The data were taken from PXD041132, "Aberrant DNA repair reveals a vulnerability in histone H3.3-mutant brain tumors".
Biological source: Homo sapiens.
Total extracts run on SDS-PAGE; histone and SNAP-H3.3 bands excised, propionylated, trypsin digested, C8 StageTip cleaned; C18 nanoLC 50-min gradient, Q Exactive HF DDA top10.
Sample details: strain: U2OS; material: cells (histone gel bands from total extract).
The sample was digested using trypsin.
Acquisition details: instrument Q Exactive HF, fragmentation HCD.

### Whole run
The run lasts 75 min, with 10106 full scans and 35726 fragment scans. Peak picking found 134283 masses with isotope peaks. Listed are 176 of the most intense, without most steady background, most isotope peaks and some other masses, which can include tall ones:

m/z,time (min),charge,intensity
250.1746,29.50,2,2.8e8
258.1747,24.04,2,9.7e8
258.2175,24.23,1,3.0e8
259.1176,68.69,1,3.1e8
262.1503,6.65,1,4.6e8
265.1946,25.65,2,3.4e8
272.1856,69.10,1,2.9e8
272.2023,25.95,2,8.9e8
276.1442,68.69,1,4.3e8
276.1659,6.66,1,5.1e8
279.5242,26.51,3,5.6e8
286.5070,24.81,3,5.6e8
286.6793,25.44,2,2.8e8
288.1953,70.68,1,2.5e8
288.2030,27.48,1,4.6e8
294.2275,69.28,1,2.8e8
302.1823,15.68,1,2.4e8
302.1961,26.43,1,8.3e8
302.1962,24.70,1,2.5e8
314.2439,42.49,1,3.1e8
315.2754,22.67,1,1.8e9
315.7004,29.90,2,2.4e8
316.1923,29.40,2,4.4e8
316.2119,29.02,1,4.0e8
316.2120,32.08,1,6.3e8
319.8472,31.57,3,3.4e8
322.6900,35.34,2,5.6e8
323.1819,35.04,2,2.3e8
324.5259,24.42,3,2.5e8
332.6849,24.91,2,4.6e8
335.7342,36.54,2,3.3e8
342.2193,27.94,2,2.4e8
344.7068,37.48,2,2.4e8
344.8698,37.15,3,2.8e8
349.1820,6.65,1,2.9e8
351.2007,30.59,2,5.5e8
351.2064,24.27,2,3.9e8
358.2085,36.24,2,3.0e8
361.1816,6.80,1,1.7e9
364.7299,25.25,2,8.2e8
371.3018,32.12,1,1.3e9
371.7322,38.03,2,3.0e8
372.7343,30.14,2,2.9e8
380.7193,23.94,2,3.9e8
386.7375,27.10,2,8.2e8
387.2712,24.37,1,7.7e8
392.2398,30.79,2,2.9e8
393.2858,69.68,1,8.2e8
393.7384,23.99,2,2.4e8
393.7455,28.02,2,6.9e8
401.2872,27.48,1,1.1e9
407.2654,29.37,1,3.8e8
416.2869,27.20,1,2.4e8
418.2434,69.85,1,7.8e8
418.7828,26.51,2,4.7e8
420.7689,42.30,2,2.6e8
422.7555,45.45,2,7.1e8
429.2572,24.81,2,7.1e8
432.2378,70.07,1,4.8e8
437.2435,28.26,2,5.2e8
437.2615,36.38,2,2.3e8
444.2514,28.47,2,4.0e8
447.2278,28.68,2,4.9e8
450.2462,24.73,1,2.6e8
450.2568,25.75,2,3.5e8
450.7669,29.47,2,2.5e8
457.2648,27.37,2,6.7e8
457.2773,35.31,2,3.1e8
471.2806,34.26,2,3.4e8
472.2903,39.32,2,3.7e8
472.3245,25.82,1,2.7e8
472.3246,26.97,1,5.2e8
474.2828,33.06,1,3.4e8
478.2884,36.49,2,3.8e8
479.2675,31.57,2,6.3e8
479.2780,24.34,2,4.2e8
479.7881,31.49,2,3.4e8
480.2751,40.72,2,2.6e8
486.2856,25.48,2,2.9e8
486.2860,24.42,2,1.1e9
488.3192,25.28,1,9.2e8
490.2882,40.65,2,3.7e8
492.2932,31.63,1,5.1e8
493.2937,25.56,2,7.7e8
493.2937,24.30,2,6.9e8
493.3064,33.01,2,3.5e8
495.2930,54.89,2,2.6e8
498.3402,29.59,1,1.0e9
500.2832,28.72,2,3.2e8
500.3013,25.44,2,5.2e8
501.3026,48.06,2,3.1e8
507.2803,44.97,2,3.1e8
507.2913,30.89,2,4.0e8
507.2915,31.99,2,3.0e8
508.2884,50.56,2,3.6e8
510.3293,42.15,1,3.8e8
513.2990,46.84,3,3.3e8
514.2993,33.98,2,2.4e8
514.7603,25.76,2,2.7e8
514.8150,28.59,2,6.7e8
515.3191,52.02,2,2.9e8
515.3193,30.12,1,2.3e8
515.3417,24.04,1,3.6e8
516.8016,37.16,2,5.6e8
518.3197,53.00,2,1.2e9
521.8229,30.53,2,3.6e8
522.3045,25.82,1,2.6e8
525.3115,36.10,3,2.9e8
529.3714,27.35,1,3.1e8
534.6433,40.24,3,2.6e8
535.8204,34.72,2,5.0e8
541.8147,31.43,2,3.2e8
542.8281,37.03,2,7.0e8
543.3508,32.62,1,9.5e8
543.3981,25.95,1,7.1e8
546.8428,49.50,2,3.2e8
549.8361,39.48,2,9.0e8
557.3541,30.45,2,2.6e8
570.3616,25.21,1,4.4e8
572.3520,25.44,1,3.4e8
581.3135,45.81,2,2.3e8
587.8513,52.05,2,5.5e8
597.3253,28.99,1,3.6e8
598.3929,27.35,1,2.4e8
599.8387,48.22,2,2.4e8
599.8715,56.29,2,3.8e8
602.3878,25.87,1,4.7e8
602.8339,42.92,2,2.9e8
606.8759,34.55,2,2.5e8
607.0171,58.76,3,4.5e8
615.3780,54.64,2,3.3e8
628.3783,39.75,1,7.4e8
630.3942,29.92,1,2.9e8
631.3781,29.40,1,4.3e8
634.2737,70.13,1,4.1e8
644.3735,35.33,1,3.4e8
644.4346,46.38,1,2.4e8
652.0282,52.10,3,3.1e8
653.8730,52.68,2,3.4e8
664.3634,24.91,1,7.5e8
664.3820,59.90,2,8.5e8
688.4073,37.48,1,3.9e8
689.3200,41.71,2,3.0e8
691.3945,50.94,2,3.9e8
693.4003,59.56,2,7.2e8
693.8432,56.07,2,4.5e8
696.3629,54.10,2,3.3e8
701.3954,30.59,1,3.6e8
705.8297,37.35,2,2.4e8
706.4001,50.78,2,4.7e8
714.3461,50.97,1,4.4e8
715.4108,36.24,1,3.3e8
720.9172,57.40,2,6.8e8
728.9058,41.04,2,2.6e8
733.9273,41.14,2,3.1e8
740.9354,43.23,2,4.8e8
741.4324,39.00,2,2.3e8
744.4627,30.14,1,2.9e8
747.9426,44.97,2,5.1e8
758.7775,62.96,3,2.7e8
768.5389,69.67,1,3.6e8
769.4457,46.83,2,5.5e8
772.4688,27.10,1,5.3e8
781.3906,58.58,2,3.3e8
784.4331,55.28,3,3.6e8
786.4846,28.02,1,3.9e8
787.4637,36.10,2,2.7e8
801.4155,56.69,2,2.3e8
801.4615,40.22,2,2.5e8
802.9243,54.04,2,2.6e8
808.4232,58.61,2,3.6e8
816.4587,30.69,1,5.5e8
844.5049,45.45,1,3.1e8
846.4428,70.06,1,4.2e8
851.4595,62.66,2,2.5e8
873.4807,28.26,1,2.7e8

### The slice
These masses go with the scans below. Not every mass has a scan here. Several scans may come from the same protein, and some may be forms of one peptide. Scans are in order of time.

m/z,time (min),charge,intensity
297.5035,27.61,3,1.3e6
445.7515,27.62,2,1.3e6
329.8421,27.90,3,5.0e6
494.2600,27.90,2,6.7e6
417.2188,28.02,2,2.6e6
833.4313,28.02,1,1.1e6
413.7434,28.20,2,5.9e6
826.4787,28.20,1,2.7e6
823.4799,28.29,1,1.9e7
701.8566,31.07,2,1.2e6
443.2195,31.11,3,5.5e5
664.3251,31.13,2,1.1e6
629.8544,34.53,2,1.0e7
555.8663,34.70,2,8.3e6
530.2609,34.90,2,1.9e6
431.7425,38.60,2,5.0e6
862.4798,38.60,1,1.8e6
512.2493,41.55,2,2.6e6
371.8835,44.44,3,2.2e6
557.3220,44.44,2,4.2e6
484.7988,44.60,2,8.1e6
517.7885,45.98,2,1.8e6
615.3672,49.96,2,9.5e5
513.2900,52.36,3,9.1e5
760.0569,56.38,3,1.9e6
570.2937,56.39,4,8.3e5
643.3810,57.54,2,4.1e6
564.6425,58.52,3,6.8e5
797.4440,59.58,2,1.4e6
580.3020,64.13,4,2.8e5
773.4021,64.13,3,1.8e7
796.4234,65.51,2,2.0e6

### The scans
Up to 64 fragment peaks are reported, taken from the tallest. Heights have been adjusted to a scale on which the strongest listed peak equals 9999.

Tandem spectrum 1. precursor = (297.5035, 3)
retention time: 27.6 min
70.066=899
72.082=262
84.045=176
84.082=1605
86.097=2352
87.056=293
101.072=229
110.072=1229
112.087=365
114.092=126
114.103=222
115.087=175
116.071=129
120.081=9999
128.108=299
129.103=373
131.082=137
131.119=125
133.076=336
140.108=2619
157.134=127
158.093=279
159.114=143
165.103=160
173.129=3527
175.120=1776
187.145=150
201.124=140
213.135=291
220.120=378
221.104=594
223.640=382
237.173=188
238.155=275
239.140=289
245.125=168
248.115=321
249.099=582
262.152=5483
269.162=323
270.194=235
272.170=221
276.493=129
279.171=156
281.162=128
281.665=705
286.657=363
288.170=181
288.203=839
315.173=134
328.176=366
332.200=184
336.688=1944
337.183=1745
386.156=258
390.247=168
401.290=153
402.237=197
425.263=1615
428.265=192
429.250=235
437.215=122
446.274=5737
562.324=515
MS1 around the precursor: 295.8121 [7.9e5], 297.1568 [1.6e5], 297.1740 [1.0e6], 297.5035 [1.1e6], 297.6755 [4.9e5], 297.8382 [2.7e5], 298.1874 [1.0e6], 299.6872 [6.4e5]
Interpreted peaks: 175.120 is y1; 288.203 is y2; 425.263 is y3; 213.135 is y3 2+; 562.324 is y4; 281.665 is y4 2+; 402.237 is y6 2+; 201.124 is b2; 158.093 is y1-NH3; 270.194 is y2-H2O; 337.183 is y5-NH3 2+; 173.129 is a2; 84.045 is imm. Q-NH3; 86.097 is imm. L/I; 101.072 is imm. Q; 110.072 is imm. H; 112.087 is imm. R-NH3
Ranked matches: {"SIQHHLR": "99%"}
Protein: Vacuolar protein sorting-associated protein VTA1 homolog (VTA1, Q9NP79)

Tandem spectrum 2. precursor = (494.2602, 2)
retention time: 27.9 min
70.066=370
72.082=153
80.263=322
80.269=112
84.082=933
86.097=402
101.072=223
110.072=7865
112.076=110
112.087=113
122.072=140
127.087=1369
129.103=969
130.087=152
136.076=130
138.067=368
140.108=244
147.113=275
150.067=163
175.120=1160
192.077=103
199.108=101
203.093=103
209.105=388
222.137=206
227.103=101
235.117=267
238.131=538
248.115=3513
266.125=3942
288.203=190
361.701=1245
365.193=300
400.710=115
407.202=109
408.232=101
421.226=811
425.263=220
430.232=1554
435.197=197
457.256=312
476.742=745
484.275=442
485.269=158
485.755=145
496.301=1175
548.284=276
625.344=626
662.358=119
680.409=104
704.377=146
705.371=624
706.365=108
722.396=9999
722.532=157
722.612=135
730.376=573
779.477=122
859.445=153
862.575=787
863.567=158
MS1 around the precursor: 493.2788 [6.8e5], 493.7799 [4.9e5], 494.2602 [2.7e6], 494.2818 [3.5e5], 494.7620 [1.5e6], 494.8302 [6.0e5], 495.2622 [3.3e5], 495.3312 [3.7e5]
Interpreted peaks: 175.120 is y1; 288.203 is y2; 425.263 is y3; 496.301 is y4; 625.344 is y5; 722.396 is y6; 361.701 is y6 2+; 430.232 is y7 2+; 266.125 is b3; 407.202 is b8 2+; 408.232 is y3-NH3; 705.371 is y6-NH3; 421.226 is y7-H2O 2+; 248.115 is b3-H2O; 101.072 is a2; 238.131 is a3; 199.108 is internal-PE-CO; 209.105 is internal-AH; 227.103 is internal-PE; 235.117 is internal-HP; 435.197 is internal-AHPE; 548.284 is internal-PEAHL; 70.066 is imm. P; 86.097 is imm. L/I; 110.072 is imm. H; 112.087 is imm. R-NH3
Ranked matches: {"GAHPEAHLR": "99%"}
Protein: N-acetylglucosamine-6-phosphate deacetylase (AMDHD2, Q9Y303)

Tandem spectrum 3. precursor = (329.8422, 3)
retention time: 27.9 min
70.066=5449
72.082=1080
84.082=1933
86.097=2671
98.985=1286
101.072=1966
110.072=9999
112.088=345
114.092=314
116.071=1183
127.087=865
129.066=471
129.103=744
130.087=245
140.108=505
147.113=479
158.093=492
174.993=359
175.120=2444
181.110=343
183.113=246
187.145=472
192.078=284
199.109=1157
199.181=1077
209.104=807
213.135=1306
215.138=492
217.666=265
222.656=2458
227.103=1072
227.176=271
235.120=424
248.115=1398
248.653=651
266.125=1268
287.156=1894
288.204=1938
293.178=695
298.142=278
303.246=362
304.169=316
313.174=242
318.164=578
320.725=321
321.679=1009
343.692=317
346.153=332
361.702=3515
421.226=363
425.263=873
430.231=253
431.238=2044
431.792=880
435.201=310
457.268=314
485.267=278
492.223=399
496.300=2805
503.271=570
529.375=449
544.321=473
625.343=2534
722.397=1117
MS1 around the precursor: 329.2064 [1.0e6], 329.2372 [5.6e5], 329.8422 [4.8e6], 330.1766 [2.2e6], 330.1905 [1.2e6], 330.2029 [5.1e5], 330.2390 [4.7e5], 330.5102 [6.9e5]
Same neutral mass as scan 2, at another charge and at about the same time. Recurring here: scan 2's y1, y2, y3, y4, y5, y6, y6 2+ and y7 2+.
Interpreted peaks: 175.120 is y1; 288.204 is y2; 425.263 is y3; 213.135 is y3 2+; 496.300 is y4; 248.653 is y4 2+; 625.343 is y5; 313.174 is y5 2+; 722.397 is y6; 361.702 is y6 2+; 430.231 is y7 2+; 287.156 is y7 3+; 129.066 is b2; 266.125 is b3; 492.223 is b5; 158.093 is y1-NH3; 304.169 is y5-H2O 2+; 421.226 is y7-H2O 2+; 248.115 is b3-H2O; 101.072 is a2; 181.110 is internal-AH-CO; 199.109 is internal-PE-CO; 209.104 is internal-AH; 227.103 is internal-PE; 235.120 is internal-HP; 298.142 is internal-PEA; 435.201 is internal-AHPE; 70.066 is imm. P; 86.097 is imm. L/I; 110.072 is imm. H; 112.088 is imm. R-NH3
Ranked matches: {"GAHPEAHLR": "99%"}
Protein: N-acetylglucosamine-6-phosphate deacetylase (AMDHD2, Q9Y303)

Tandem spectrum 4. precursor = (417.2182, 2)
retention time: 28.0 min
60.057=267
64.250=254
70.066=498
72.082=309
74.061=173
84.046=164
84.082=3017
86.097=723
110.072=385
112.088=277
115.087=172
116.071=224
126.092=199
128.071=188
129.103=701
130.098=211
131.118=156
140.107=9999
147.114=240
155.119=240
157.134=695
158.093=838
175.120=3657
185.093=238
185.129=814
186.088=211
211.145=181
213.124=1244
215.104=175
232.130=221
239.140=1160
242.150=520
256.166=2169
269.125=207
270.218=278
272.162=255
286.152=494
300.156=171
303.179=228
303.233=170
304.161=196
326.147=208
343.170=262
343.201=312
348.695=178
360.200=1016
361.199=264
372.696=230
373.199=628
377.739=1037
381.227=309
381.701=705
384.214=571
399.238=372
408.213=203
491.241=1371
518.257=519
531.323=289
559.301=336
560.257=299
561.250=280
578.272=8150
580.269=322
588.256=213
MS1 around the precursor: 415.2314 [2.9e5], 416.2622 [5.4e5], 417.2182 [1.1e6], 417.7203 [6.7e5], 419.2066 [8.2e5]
Interpreted peaks: 175.120 is y1; 303.179 is y2; 360.200 is y3; 491.241 is y4; 578.272 is y5; 381.701 is y6 2+; 256.166 is b2; 343.201 is b3; 158.093 is y1-NH3; 286.152 is y2-NH3; 343.170 is y3-NH3; 560.257 is y5-H2O; 561.250 is y5-NH3; 372.696 is y6-H2O 2+; 239.140 is b2-NH3; 408.213 is prec-H2O 2+; 186.088 is internal-GQ; 272.162 is internal-K(+56.03)S; 84.046 is imm. Q-NH3; 112.088 is imm. R-NH3
Ranked matches: {"AK(+56.03)SMGQR": "90%"}
Protein: Trifunctional enzyme subunit beta, mitochondrial (HADHB, P55084)

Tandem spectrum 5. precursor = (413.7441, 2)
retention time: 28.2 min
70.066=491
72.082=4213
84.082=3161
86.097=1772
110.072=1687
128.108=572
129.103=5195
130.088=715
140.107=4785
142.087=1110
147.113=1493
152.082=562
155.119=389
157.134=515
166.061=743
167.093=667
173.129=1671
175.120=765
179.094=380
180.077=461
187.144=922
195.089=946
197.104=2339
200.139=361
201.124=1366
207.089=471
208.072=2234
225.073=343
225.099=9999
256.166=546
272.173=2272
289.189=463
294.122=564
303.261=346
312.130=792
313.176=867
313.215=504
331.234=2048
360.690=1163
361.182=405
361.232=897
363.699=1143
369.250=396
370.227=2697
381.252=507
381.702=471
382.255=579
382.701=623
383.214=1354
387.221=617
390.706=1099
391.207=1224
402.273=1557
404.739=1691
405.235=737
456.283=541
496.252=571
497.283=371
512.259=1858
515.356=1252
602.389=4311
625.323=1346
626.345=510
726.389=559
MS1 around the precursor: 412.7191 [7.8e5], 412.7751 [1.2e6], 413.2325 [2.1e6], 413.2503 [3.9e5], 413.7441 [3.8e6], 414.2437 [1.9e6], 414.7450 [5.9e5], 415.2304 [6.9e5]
Interpreted peaks: 147.113 is y1; 331.234 is y2; 402.273 is y3; 515.356 is y4; 602.389 is y5; 370.227 is y6 2+; 225.099 is b2; 312.130 is b3; 496.252 is b5; 129.103 is y1-H2O; 130.088 is y1-NH3; 207.089 is b2-H2O; 294.122 is b3-H2O; 197.104 is a2; 404.739 is prec-H2O 2+; 405.235 is prec-NH3 2+; 369.250 is internal-LAK(+56.03); 456.283 is internal-SLAK(+56.03); 84.082 is imm. K-NH3; 86.097 is imm. L/I; 110.072 is imm. H
Ranked matches: {"SHSLAK(+56.03)K": "90%"}
Protein: Trifunctional enzyme subunit beta, mitochondrial (HADHB, P55084)

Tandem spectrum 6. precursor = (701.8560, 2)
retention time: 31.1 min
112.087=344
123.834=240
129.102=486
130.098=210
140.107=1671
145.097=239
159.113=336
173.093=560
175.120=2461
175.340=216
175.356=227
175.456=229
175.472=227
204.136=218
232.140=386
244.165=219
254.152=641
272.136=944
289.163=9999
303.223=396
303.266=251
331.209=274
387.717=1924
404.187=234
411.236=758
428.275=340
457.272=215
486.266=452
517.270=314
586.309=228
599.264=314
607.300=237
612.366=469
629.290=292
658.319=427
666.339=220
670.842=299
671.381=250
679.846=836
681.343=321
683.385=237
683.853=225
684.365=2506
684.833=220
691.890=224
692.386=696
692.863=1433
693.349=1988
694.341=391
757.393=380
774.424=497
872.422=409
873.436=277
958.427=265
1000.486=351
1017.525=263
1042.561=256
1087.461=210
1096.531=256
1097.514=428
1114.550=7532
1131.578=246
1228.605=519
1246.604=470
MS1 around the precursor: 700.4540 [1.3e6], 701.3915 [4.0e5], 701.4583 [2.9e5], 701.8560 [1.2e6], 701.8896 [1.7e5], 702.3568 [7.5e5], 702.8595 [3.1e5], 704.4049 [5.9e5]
Interpreted peaks: 175.120 is y1; 289.163 is y2; 404.187 is y3; 517.270 is y4; 774.424 is y6; 387.717 is y6 2+; 1017.525 is y8; 666.339 is y11 2+; 173.093 is b2; 629.290 is b6; 1114.550 is b10; 1228.605 is b11; 272.136 is y2-NH3; 757.393 is y6-NH3; 872.422 is y7-NH3; 1000.486 is y8-NH3; 607.300 is y10-NH3 2+; 254.152 is b3-H2O; 1096.531 is b10-H2O; 1097.514 is b10-NH3; 145.097 is a2; 244.165 is a3; 693.349 is prec-NH3 2+; 486.266 is internal-DTRL; 112.087 is imm. R-NH3
Ranked matches: {"ATVNQDTRLDNR": "99%"}
Protein: Aspartate--tRNA ligase, cytoplasmic (DARS1, P14868)

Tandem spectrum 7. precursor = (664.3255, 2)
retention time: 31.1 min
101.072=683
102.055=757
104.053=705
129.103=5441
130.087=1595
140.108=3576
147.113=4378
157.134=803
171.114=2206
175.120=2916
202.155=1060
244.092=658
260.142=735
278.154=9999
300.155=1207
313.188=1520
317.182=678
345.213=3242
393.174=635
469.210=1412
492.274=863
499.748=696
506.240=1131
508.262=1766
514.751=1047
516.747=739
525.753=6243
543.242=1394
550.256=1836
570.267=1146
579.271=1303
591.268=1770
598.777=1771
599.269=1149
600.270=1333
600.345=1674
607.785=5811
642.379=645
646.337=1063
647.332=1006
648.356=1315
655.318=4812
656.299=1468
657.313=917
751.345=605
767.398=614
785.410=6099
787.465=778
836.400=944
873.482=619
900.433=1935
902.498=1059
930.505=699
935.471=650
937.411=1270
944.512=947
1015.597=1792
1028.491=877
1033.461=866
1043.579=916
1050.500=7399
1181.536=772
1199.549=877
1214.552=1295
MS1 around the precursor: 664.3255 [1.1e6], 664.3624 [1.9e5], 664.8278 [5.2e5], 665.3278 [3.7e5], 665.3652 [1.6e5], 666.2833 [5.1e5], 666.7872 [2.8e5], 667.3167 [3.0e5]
Interpreted peaks: 147.113 is y1; 278.154 is y2; 393.174 is y3; 648.356 is y5; 785.410 is y6; 900.433 is y7; 1028.491 is y8; 514.751 is y8 2+; 579.271 is y9 2+; 1214.552 is y10; 607.785 is y10 2+; 171.114 is b2; 300.155 is b3; 543.242 is b5; 836.400 is b7; 935.471 is b8; 1050.500 is b9; 525.753 is b9 2+; 1181.536 is b10; 591.268 is b10 2+; 129.103 is y1-H2O; 130.087 is y1-NH3; 260.142 is y2-H2O; 767.398 is y6-H2O; 506.240 is y8-NH3 2+; 570.267 is y9-H2O 2+; 598.777 is y10-H2O 2+; 599.269 is y10-NH3 2+; 1033.461 is b9-NH3; 516.747 is b9-H2O 2+; 655.318 is prec-H2O 2+; 244.092 is internal-QD; 508.262 is internal-DHRV; 101.072 is imm. Q; 102.055 is imm. E; 104.053 is imm. M
Ranked matches: {"IGEQDHRVDMK": "99%"}
Protein: BCL2/adenovirus E1B 19 kDa protein-interacting protein 2 (BNIP2, Q12982)

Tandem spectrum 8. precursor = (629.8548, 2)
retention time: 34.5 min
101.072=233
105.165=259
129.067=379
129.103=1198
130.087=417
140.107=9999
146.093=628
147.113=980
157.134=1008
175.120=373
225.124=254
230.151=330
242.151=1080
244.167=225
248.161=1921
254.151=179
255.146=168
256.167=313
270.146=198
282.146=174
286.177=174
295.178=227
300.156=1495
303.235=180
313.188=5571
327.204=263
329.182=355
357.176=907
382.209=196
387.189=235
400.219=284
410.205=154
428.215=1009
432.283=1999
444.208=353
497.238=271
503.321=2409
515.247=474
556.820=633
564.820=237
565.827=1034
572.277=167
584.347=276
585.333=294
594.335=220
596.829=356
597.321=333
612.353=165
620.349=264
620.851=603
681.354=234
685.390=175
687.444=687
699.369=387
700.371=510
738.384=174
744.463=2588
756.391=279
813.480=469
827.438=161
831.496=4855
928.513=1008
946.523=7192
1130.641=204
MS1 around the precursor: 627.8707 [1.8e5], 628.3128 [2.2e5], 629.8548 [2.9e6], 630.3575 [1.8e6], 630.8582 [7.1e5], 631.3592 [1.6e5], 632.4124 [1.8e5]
Interpreted peaks: 147.113 is y1; 248.161 is y2; 503.321 is y4; 831.496 is y7; 946.523 is y8; 256.167 is b2; 313.188 is b3; 428.215 is b4; 756.391 is b7; 129.103 is y1-H2O; 130.087 is y1-NH3; 230.151 is y2-H2O; 813.480 is y7-H2O; 928.513 is y8-H2O; 295.178 is b3-H2O; 410.205 is b4-H2O; 738.384 is b7-H2O; 157.134 is a1; 400.219 is a4; 620.851 is prec-H2O 2+; 101.072 is internal-AG-CO; 129.067 is internal-AG; 329.182 is internal-ITN; 357.176 is internal-AGDI; 387.189 is internal-GDIT; 444.208 is internal-DITN
Ranked matches: {"K(+56.03)AGDITNK(+56.03)ATK": "80%", "(+56.03)-KAGDITNK(+56.03)ATK": "5%"}
The peaks do not settle the modification site.
Protein: Integrin-binding sialoprotein (IBSP, P21815)

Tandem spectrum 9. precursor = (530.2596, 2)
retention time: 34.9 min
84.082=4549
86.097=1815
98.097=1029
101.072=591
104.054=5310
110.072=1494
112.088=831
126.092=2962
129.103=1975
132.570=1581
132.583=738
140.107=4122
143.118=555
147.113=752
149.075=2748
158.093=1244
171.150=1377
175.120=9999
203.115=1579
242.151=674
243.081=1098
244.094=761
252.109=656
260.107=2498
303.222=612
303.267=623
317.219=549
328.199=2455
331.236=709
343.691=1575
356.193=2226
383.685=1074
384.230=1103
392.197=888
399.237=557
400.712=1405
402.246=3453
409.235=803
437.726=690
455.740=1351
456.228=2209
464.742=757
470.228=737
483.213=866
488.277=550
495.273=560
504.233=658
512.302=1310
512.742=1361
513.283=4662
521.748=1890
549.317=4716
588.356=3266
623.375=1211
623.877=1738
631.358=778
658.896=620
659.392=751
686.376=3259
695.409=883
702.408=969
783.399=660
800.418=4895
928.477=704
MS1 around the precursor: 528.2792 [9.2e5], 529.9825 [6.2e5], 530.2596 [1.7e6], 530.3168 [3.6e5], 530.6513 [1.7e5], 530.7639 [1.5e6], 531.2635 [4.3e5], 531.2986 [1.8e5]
Interpreted peaks: 175.120 is y1; 402.246 is y4; 549.317 is y5; 686.376 is y6; 343.691 is y6 2+; 800.418 is y7; 400.712 is y7 2+; 928.477 is y8; 464.742 is y8 2+; 260.107 is b2; 158.093 is y1-NH3; 328.199 is y3-NH3; 783.399 is y7-NH3; 392.197 is y7-NH3 2+; 456.228 is y8-NH3 2+; 243.081 is b2-NH3; 521.748 is prec-NH3 2+; 252.109 is internal-NH; 101.072 is imm. Q; 104.054 is imm. M; 110.072 is imm. H; 112.088 is imm. R-NH3
Ranked matches: {"MQNHFGAVR": "99%"}
Protein: Nucleoporin p54 (NUP54, Q7Z3B4)

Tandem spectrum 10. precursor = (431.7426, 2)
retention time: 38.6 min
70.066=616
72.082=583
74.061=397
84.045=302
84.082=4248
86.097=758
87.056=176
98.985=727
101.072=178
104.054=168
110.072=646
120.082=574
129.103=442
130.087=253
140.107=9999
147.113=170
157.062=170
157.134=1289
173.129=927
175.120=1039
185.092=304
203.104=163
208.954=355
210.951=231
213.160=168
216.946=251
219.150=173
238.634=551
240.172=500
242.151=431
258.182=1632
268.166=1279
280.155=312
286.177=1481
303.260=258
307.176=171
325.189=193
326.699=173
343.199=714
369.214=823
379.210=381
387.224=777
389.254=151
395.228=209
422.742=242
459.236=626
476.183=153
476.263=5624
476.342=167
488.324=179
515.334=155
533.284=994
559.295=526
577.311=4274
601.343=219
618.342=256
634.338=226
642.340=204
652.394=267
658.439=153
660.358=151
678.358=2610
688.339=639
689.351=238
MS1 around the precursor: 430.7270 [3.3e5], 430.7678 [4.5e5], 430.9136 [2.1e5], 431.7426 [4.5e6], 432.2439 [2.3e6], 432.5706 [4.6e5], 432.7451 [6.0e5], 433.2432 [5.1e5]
Interpreted peaks: 175.120 is y1; 379.210 is y3; 476.263 is y4; 238.634 is y4 2+; 577.311 is y5; 678.358 is y6; 286.177 is b2; 387.224 is b3; 459.236 is y4-NH3; 559.295 is y5-H2O; 280.155 is y5-H2O 2+; 268.166 is b2-H2O; 369.214 is b3-H2O; 157.134 is a1; 258.182 is a2; 422.742 is prec-H2O 2+; 185.092 is internal-TT-H2O; 203.104 is internal-TT; 70.066 is imm. P; 74.061 is imm. T; 120.082 is imm. F
Ranked matches: {"K(+56.03)TTPGFR": "90%"}
Protein: Nicotinate-nucleotide pyrophosphorylase [carboxylating] (QPRT, Q15274)

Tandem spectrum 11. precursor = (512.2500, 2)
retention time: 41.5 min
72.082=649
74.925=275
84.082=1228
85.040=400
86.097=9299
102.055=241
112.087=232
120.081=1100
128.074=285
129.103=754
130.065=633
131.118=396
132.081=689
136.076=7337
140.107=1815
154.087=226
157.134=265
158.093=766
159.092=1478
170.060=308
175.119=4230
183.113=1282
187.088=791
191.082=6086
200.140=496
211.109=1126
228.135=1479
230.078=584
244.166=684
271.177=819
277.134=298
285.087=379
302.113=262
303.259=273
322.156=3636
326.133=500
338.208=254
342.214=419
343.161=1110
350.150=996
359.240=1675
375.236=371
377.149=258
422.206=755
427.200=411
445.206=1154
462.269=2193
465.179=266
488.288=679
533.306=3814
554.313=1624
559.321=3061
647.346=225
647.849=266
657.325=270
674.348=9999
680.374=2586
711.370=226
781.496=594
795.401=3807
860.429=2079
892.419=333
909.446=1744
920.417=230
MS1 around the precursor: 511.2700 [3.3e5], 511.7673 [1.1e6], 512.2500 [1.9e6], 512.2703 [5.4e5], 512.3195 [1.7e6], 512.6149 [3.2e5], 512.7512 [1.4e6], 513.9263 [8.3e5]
Interpreted peaks: 175.119 is y1; 359.240 is y2; 488.288 is y3; 559.321 is y4; 674.348 is y5; 860.429 is y6; 350.150 is b2; 465.179 is b3; 158.093 is y1-NH3; 342.214 is y2-NH3; 657.325 is y5-NH3; 422.206 is y6-NH3 2+; 322.156 is a2; 302.113 is internal-WD; 102.055 is imm. E; 112.087 is imm. R-NH3; 136.076 is imm. Y; 159.092 is imm. W
Ranked matches: {"YWDAEK(+56.03)R": "90%"}
Protein: Aspartate aminotransferase, cytoplasmic (GOT1, P17174)

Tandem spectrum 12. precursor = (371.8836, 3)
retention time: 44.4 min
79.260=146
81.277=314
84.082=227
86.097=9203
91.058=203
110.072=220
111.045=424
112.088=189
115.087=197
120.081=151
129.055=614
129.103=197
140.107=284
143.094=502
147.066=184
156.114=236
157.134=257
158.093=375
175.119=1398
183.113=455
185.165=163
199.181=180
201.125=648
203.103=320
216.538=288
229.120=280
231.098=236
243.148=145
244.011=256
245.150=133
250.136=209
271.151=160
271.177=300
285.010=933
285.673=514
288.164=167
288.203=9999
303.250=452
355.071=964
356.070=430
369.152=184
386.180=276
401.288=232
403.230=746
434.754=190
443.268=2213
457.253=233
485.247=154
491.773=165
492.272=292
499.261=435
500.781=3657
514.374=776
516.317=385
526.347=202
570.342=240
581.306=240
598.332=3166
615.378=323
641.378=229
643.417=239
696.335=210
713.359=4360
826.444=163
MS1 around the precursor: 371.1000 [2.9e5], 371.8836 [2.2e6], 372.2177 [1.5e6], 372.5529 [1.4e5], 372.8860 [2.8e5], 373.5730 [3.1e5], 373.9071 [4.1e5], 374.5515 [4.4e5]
Interpreted peaks: 175.119 is y1; 288.203 is y2; 403.230 is y3; 516.317 is y4; 615.378 is y5; 443.268 is y7 2+; 500.781 is y8 2+; 229.120 is b2; 499.261 is b4; 250.136 is b4 2+; 598.332 is b5; 826.444 is b7; 158.093 is y1-NH3; 271.177 is y2-NH3; 434.754 is y7-NH3 2+; 491.773 is y8-H2O 2+; 492.272 is y8-NH3 2+; 581.306 is b5-NH3; 201.125 is a2; 271.151 is internal-NR; 386.180 is internal-DNR; 485.247 is internal-DNRV; 86.097 is imm. L/I; 112.088 is imm. R-NH3
Ranked matches: {"LDNRVIDLR": "99%"}
Protein: Aspartate--tRNA ligase, cytoplasmic (DARS1, P14868)

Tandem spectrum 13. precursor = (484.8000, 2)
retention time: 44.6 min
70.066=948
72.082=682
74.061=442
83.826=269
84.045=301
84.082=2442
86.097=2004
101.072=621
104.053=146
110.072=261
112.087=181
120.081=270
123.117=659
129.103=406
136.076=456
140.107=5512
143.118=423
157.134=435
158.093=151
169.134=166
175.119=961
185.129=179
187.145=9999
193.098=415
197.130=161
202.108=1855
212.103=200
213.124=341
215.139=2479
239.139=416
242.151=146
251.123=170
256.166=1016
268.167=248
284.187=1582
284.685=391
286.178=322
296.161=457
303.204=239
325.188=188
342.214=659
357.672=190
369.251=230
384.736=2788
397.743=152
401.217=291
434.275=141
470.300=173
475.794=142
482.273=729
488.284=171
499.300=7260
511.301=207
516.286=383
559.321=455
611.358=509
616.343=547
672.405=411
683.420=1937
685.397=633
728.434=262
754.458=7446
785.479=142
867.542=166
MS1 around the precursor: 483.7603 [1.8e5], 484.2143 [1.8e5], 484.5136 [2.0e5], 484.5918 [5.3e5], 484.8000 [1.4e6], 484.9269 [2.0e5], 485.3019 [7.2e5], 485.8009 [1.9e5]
Interpreted peaks: 175.119 is y1; 499.300 is y4; 683.420 is y5; 342.214 is y5 2+; 754.458 is y6; 867.542 is y7; 434.275 is y7 2+; 215.139 is b2; 286.178 is b3; 470.300 is b4; 397.743 is b7 2+; 158.093 is y1-NH3; 482.273 is y4-NH3; 197.130 is b2-H2O; 268.167 is b3-H2O; 74.061 is a1; 187.145 is a2; 475.794 is prec-H2O 2+; 157.134 is internal-LA-CO; 185.129 is internal-LA; 212.103 is internal-PN; 256.166 is internal-AK(+56.03); 325.188 is internal-PNI; 369.251 is internal-LAK(+56.03); 70.066 is imm. P; 86.097 is imm. L/I; 112.087 is imm. R-NH3
Ranked matches: {"TLAK(+56.03)PNIR": "90%"}
Protein: Trifunctional enzyme subunit beta, mitochondrial (HADHB, P55084)

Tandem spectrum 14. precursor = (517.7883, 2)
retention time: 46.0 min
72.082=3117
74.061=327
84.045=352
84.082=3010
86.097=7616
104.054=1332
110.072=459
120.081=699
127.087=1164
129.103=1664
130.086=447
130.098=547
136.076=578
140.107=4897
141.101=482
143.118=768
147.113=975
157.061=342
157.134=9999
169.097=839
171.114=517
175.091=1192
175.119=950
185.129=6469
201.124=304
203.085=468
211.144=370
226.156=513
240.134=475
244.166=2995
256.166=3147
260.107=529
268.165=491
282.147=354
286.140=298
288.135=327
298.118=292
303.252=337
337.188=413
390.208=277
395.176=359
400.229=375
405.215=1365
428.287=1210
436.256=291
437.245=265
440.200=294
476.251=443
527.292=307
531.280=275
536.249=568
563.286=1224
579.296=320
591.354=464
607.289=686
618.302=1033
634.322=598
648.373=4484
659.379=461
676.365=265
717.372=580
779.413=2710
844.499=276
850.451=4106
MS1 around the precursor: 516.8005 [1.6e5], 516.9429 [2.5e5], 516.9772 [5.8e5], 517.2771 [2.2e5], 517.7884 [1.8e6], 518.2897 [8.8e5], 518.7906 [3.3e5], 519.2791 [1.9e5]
Interpreted peaks: 147.113 is y1; 244.166 is y2; 428.287 is y3; 591.354 is y4; 648.373 is y5; 779.413 is y6; 390.208 is y6 2+; 850.451 is y7; 185.129 is b2; 256.166 is b3; 607.289 is b6; 129.103 is y1-H2O; 130.086 is y1-NH3; 226.156 is y2-H2O; 157.134 is a2; 579.296 is a6; 175.091 is internal-AM-CO; 203.085 is internal-AM; 260.107 is internal-AMG; 405.215 is internal-GYK(+56.03); 84.082 is imm. K-NH3; 86.097 is imm. L/I; 104.054 is imm. M; 136.076 is imm. Y
Ranked matches: {"ALAMGYK(+56.03)PK": "90%"}
Protein: Trifunctional enzyme subunit beta, mitochondrial (HADHB, P55084)

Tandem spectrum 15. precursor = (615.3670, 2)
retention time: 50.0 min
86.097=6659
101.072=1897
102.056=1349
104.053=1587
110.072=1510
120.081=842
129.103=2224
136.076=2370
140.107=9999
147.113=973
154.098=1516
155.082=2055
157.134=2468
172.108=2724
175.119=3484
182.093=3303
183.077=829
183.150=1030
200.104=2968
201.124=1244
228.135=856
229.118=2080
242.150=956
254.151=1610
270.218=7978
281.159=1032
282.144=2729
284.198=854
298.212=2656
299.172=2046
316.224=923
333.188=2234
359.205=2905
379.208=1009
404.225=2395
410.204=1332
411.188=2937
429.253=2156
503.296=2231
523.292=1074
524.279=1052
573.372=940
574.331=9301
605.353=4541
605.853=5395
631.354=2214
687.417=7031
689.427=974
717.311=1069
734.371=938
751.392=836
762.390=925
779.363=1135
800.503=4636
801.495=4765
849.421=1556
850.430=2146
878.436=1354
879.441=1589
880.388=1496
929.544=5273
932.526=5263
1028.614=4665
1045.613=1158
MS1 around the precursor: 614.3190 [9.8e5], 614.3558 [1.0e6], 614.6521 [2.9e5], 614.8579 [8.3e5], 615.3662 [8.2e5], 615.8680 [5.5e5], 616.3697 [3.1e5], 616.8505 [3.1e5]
Interpreted peaks: 147.113 is y1; 573.372 is y5; 932.526 is y8; 1045.613 is y9; 298.212 is b2; 429.253 is b3; 129.103 is y1-H2O; 201.124 is y2-NH3; 157.134 is a1; 270.218 is a2; 86.097 is imm. L/I; 104.053 is imm. M
Ranked matches: {"K(+56.03)LMLDLNKAK": "65%"}
Protein: Trifunctional enzyme subunit beta, mitochondrial (HADHB, P55084), if the peptide is right

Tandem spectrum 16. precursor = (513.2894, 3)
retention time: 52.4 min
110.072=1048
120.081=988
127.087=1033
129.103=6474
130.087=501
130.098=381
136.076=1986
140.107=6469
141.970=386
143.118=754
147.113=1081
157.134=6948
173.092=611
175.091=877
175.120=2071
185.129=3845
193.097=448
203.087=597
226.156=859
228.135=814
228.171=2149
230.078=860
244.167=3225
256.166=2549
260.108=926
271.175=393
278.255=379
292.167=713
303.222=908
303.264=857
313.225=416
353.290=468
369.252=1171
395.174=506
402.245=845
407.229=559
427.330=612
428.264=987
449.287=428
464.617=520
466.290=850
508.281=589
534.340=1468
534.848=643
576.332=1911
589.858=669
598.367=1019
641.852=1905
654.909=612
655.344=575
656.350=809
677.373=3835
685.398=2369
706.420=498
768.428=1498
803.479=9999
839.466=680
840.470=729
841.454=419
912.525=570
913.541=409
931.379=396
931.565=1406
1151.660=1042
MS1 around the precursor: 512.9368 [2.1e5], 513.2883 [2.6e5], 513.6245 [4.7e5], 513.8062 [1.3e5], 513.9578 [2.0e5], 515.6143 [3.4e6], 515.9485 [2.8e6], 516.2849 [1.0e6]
Against scan 14, the neutral mass is about 503.28 Da heavier. Shared peaks include scan 14's b2 and b3. Shifted by that mass, divided by the ion's charge: scan 14's y3 to 931.565 (y7 here), y5 to 1151.660 (y9 here), y6 2+ to 641.852 (y10 2+ here).
Interpreted peaks: 175.120 is y1; 706.420 is y5; 803.479 is y6; 402.245 is y6 2+; 931.565 is y7; 466.290 is y7 2+; 1151.660 is y9; 576.332 is y9 2+; 641.852 is y10 2+; 677.373 is y11 2+; 185.129 is b2; 256.166 is b3; 271.175 is y2-NH3; 157.134 is a2; 228.171 is a3; 175.091 is internal-AM-CO; 203.087 is internal-AM; 226.156 is internal-KP; 260.108 is internal-AMG; 292.167 is internal-YK; 136.076 is imm. Y
Ranked matches: {"ALAMGYKPK(+56.03)AYLR": "80%"}
Protein: Trifunctional enzyme subunit beta, mitochondrial (HADHB, P55084), if the peptide is right

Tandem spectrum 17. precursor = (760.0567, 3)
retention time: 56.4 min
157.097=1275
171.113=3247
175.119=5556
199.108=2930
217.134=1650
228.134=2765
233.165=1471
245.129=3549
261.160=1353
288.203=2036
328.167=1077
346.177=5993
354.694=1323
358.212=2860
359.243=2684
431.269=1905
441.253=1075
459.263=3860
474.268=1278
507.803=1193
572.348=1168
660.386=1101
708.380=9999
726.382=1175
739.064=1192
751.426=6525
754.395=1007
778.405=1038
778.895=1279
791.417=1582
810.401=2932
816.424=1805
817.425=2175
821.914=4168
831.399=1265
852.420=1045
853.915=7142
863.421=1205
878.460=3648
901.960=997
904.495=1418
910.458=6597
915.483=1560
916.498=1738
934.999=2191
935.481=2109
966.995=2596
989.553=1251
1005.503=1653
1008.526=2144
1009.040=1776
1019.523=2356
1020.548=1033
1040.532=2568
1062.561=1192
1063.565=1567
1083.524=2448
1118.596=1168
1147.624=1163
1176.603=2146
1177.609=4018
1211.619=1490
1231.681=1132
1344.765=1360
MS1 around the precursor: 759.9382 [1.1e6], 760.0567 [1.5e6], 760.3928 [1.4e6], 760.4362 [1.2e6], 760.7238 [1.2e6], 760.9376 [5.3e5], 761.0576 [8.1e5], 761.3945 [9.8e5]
Interpreted peaks: 175.119 is y1; 359.243 is y3; 474.268 is y4; 708.380 is y6; 354.694 is y6 2+; 1083.524 is y9; 1211.619 is y10; 810.401 is y14 2+; 853.915 is y15 2+; 910.458 is y16 2+; 966.995 is y17 2+; 1040.532 is y18 2+; 199.108 is b2; 346.177 is b3; 459.263 is b4; 572.348 is b5; 791.417 is y7-CH4SO; 1019.523 is y9-CH4SO; 1147.624 is y10-CH4SO; 821.914 is y15-CH4SO 2+; 878.460 is y16-CH4SO 2+; 934.999 is y17-CH4SO 2+; 328.167 is b3-H2O; 441.253 is b4-H2O; 171.113 is a2; 431.269 is a4; 217.134 is internal-PF-CO; 233.165 is internal-FL-CO; 245.129 is internal-PF; 261.160 is internal-FL; 358.212 is internal-PFL
Ranked matches: {"TPFLLSGTSYKDLM(+15.99)PHDLAR": "99%"}
Protein: Trifunctional enzyme subunit beta, mitochondrial (HADHB, P55084)

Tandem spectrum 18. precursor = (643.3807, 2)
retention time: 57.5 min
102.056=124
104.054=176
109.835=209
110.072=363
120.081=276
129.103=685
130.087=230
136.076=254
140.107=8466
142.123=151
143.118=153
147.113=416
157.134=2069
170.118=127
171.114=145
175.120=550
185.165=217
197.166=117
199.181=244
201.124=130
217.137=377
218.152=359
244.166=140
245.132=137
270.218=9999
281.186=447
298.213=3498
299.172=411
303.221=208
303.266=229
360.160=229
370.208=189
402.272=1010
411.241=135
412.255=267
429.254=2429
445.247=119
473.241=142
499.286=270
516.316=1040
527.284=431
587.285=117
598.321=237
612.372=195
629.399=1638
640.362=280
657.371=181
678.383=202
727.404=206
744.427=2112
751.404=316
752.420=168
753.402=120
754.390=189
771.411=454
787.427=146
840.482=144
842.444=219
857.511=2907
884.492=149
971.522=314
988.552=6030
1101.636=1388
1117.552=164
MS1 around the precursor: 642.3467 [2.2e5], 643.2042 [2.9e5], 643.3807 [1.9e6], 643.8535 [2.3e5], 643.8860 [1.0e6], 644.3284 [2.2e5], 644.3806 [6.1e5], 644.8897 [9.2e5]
Interpreted peaks: 147.113 is y1; 218.152 is y2; 402.272 is y3; 516.316 is y4; 629.399 is y5; 744.427 is y6; 857.511 is y7; 988.552 is y8; 1101.636 is y9; 298.213 is b2; 429.254 is b3; 657.371 is b5; 884.492 is b7; 129.103 is y1-H2O; 130.087 is y1-NH3; 201.124 is y2-NH3; 499.286 is y4-NH3; 612.372 is y5-NH3; 727.404 is y6-NH3; 840.482 is y7-NH3; 971.522 is y8-NH3; 281.186 is b2-NH3; 411.241 is b3-H2O; 157.134 is a1; 270.218 is a2; 217.137 is internal-LM-CO; 245.132 is internal-LM; 299.172 is internal-NK(+56.03); 360.160 is internal-MLD; 370.208 is internal-NK(+56.03)A; 412.255 is internal-LNK(+56.03); 473.241 is internal-LMLD; 527.284 is internal-DLNK(+56.03); 104.054 is imm. M
Ranked matches: {"K(+56.03)LMLDLNK(+56.03)AK": "80%", "(+56.03)-KLMLDLNK(+56.03)AK": "5%"}
The peaks do not settle the modification site.
Protein: Trifunctional enzyme subunit beta, mitochondrial (HADHB, P55084)

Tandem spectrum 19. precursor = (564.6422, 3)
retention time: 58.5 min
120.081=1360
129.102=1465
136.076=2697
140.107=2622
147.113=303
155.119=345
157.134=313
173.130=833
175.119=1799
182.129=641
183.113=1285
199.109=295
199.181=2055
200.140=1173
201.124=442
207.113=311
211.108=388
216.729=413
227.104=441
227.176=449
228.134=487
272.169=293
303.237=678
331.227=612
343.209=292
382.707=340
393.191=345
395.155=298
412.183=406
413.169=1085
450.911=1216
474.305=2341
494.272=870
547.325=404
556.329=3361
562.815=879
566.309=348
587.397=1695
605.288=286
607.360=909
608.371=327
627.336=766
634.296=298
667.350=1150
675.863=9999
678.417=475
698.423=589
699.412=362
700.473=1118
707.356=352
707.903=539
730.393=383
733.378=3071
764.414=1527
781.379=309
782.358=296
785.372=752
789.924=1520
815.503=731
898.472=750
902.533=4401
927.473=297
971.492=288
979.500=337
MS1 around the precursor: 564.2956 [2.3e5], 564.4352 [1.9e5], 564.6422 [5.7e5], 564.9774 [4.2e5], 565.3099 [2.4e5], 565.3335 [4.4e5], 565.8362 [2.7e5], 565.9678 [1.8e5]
Interpreted peaks: 175.119 is y1; 562.815 is y8 2+; 627.336 is y9 2+; 675.863 is y10 2+; 450.911 is y10 3+; 733.378 is y11 2+; 789.924 is y12 2+; 227.176 is b2; 979.500 is y7-NH3; 667.350 is y10-NH3 2+; 199.181 is a2; 120.081 is imm. F
Ranked matches: {"ILDPEKLFFEERR": "99%"}
Protein: N-acetylglucosamine-6-phosphate deacetylase (AMDHD2, Q9Y303)
Further peaks fit a co-eluting peptide: QVSDLISVLR (2+, m/z 565.33): 228.134 is b2; 474.305 is y4; 700.473 is y6; 815.503 is y7; 902.533 is y8

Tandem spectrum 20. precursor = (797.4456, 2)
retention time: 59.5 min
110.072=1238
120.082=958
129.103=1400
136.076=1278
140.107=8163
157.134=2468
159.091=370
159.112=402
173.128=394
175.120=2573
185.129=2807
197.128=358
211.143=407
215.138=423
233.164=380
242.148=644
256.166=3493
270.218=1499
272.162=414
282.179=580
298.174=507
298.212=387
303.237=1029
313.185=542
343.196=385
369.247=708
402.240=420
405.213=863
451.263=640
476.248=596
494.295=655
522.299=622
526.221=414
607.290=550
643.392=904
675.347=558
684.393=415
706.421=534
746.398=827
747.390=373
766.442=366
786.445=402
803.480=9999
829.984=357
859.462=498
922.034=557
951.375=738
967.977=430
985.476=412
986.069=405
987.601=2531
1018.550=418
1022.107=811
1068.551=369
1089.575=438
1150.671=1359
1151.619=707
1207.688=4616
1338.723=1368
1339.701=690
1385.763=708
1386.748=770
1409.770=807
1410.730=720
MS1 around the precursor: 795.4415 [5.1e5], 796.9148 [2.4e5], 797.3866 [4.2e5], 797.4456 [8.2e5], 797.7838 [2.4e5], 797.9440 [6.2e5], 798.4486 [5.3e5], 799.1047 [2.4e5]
Against scan 14, this peptide measures about 559.31 Da heavier. The peaks in common include that scan's b2, b3 and b6. Shifted by that mass: scan 14's y1 to 706.421 (y5 here), y2 to 803.480 (y6 here), y3 to 987.601 (y7 here), y4 to 1150.671 (y8 here), y5 to 1207.688 (y9 here).
Interpreted peaks: 175.120 is y1; 451.263 is y3; 522.299 is y4; 706.421 is y5; 803.480 is y6; 402.240 is y6 2+; 987.601 is y7; 494.295 is y7 2+; 1150.671 is y8; 1207.688 is y9; 1338.723 is y10; 1409.770 is y11; 185.129 is b2; 256.166 is b3; 607.290 is b6; 786.445 is y6-NH3; 157.134 is a2; 405.213 is internal-GYK(+56.03); 136.076 is imm. Y
Ranked matches: {"ALAMGYK(+56.03)PK(+56.03)AYLR": "90%"}
Protein: Trifunctional enzyme subunit beta, mitochondrial (HADHB, P55084)

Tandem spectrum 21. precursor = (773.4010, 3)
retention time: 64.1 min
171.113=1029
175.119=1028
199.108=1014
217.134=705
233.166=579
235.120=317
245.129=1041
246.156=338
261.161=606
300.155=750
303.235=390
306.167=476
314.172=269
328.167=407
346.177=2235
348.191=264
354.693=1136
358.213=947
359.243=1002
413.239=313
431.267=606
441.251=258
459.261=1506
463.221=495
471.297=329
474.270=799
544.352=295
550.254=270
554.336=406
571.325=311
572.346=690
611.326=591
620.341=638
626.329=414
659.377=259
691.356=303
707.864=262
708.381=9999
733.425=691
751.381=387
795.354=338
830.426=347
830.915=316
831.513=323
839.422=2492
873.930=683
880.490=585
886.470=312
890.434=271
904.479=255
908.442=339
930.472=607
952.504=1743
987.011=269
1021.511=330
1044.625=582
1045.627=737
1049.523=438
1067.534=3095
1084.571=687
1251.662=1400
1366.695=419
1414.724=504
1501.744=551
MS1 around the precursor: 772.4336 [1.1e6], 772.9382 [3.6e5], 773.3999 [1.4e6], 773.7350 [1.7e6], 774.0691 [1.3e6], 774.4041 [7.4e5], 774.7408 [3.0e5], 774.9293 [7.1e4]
Relative to scan 17, this peptide measures about 40.03 Da heavier. Shared peaks include scan 17's b3, b4, b5, y1, y3, y4, y6 and y6 2+. Shifted by that mass, divided by the ion's charge: that scan's y15 2+ to 873.930, y16 2+ to 930.472, y17 2+ to 987.011.
Interpreted peaks: 175.119 is y1; 246.156 is y2; 359.243 is y3; 474.270 is y4; 611.326 is y5; 306.167 is y5 2+; 708.381 is y6; 354.693 is y6 2+; 839.422 is y7; 952.504 is y8; 1414.724 is y11; 707.864 is y11 2+; 1501.744 is y12; 751.381 is y12 2+; 873.930 is y15 2+; 930.472 is y16 2+; 987.011 is y17 2+; 199.108 is b2; 346.177 is b3; 459.261 is b4; 572.346 is b5; 659.377 is b6; 904.479 is b9; 1067.534 is b10; 1251.662 is b11; 626.329 is b11 2+; 1366.695 is b12; 691.356 is y6-NH3; 328.167 is b3-H2O; 441.251 is b4-H2O; 554.336 is b5-H2O; 886.470 is b9-H2O; 1049.523 is b10-H2O; 171.113 is a2; 431.267 is a4; 544.352 is a5; 217.134 is internal-PF-CO; 233.166 is internal-FL-CO; 235.120 is internal-PH; 245.129 is internal-PF; 261.161 is internal-FL; 300.155 is internal-K(+56.03)D; 348.191 is internal-YK(+56.03); 358.213 is internal-PFL; 413.239 is internal-K(+56.03)DL; 463.221 is internal-YK(+56.03)D; 471.297 is internal-PFLL; 550.254 is internal-SYK(+56.03)D
Ranked matches: {"TPFLLSGTSYK(+56.03)DLMPHDLAR": "90%"}
Protein: Trifunctional enzyme subunit beta, mitochondrial (HADHB, P55084)

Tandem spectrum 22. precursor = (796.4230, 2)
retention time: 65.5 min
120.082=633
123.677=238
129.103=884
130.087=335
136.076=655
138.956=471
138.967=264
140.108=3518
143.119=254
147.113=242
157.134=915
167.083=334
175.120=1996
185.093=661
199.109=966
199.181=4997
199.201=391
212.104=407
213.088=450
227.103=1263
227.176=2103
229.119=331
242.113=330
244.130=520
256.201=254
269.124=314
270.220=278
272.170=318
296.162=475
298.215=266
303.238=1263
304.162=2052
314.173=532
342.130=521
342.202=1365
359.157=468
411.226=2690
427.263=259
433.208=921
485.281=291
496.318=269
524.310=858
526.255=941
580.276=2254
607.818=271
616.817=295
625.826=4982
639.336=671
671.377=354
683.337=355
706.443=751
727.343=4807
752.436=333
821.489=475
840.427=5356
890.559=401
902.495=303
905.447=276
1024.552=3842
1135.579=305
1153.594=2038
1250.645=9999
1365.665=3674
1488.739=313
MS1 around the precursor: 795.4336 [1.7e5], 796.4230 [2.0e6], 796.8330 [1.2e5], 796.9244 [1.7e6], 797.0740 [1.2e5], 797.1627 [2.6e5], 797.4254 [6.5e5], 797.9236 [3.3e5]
Against scan 19, the neutral mass is about 100.07 Da lighter. The peaks in common include that scan's b2 and y1. Shifted by that mass, divided by the ion's charge: scan 19's y10 2+ to 625.826 (y9 2+ here), y11 2+ to 683.337 (y10 2+ here).
Interpreted peaks: 175.120 is y1; 304.162 is y2; 433.208 is y3; 580.276 is y4; 727.343 is y5; 840.427 is y6; 1024.552 is y7; 1153.594 is y8; 1250.645 is y9; 625.826 is y9 2+; 1365.665 is y10; 683.337 is y10 2+; 227.176 is b2; 342.202 is b3; 1135.579 is y8-H2O; 616.817 is y9-H2O 2+; 199.181 is a2; 185.093 is internal-DP-CO; 199.109 is internal-PE-CO; 213.088 is internal-DP; 227.103 is internal-PE; 229.119 is internal-LD; 270.220 is internal-K(+56.03)L-CO; 296.162 is internal-EK(+56.03)-H2O; 298.215 is internal-K(+56.03)L; 314.173 is internal-EK(+56.03); 342.130 is internal-DPE; 411.226 is internal-PEK(+56.03); 524.310 is internal-PEK(+56.03)L; 526.255 is internal-DPEK(+56.03); 671.377 is internal-PEK(+56.03)LF; 120.082 is imm. F
Ranked matches: {"ILDPEK(+56.03)LFFEER": "90%"}
Protein: N-acetylglucosamine-6-phosphate deacetylase (AMDHD2, Q9Y303)

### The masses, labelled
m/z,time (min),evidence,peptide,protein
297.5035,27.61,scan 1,SIQHHLR,VTA1
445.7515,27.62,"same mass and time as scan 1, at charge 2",SIQHHLR,VTA1
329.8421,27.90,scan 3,GAHPEAHLR,AMDHD2
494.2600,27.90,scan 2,GAHPEAHLR,AMDHD2
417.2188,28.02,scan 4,AK(+56.03)SMGQR,HADHB
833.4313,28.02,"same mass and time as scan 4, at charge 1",AK(+56.03)SMGQR,HADHB
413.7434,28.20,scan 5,SHSLAK(+56.03)K,HADHB
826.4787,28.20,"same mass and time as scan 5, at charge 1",SHSLAK(+56.03)K,HADHB
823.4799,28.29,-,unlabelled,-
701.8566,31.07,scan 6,ATVNQDTRLDNR,DARS1
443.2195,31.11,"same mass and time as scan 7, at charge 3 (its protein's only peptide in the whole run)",IGEQDHRVDMK,BNIP2 (rests on one peptide)
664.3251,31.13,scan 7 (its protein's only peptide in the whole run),IGEQDHRVDMK,BNIP2 (rests on one peptide)
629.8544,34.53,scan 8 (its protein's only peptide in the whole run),K(+56.03)AGDITNK(+56.03)ATK (site uncertain),IBSP (rests on one peptide)
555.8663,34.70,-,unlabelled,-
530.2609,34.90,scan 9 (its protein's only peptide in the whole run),MQNHFGAVR,NUP54 (rests on one peptide)
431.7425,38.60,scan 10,K(+56.03)TTPGFR,QPRT
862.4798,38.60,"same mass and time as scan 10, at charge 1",K(+56.03)TTPGFR,QPRT
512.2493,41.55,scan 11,YWDAEK(+56.03)R,GOT1
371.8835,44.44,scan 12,LDNRVIDLR,DARS1
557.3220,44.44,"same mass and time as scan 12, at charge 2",LDNRVIDLR,DARS1
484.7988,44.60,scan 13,TLAK(+56.03)PNIR,HADHB
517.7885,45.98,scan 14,ALAMGYK(+56.03)PK,HADHB
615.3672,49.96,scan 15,K(+56.03)LMLDLNKAK (uncertain),"HADHB, if the peptide is right"
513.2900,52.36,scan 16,ALAMGYKPK(+56.03)AYLR (uncertain),"HADHB, if the peptide is right"
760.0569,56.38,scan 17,TPFLLSGTSYKDLM(+15.99)PHDLAR,HADHB
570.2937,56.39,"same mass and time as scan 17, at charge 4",TPFLLSGTSYKDLM(+15.99)PHDLAR,HADHB
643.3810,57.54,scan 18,K(+56.03)LMLDLNK(+56.03)AK (site uncertain),HADHB
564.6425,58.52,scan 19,ILDPEKLFFEERR,AMDHD2
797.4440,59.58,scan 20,ALAMGYK(+56.03)PK(+56.03)AYLR,HADHB
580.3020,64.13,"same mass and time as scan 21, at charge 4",TPFLLSGTSYK(+56.03)DLMPHDLAR,HADHB
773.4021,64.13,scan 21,TPFLLSGTSYK(+56.03)DLMPHDLAR,HADHB
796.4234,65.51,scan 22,ILDPEK(+56.03)LFFEER,AMDHD2

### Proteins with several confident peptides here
- Scans 2, 3, 19 and 22: 3 peptides of N-acetylglucosamine-6-phosphate deacetylase (AMDHD2, Q9Y303). These scans cover residues 38-50 and 153-161 of its 409 residues.
- Scans 4, 5, 13, 14, 17, 18, 20 and 21: 7 peptides of Trifunctional enzyme subunit beta, mitochondrial (HADHB, P55084). These scans cover residues 45-52, 62-81, 181-195, 248-254 and 326-338 of its 474 residues. Scans 15 and 16 may belong here too.
- Scans 6 and 12: 2 peptides of Aspartate--tRNA ligase, cytoplasmic (DARS1, P14868). These scans cover residues 172-188 of its 501 residues.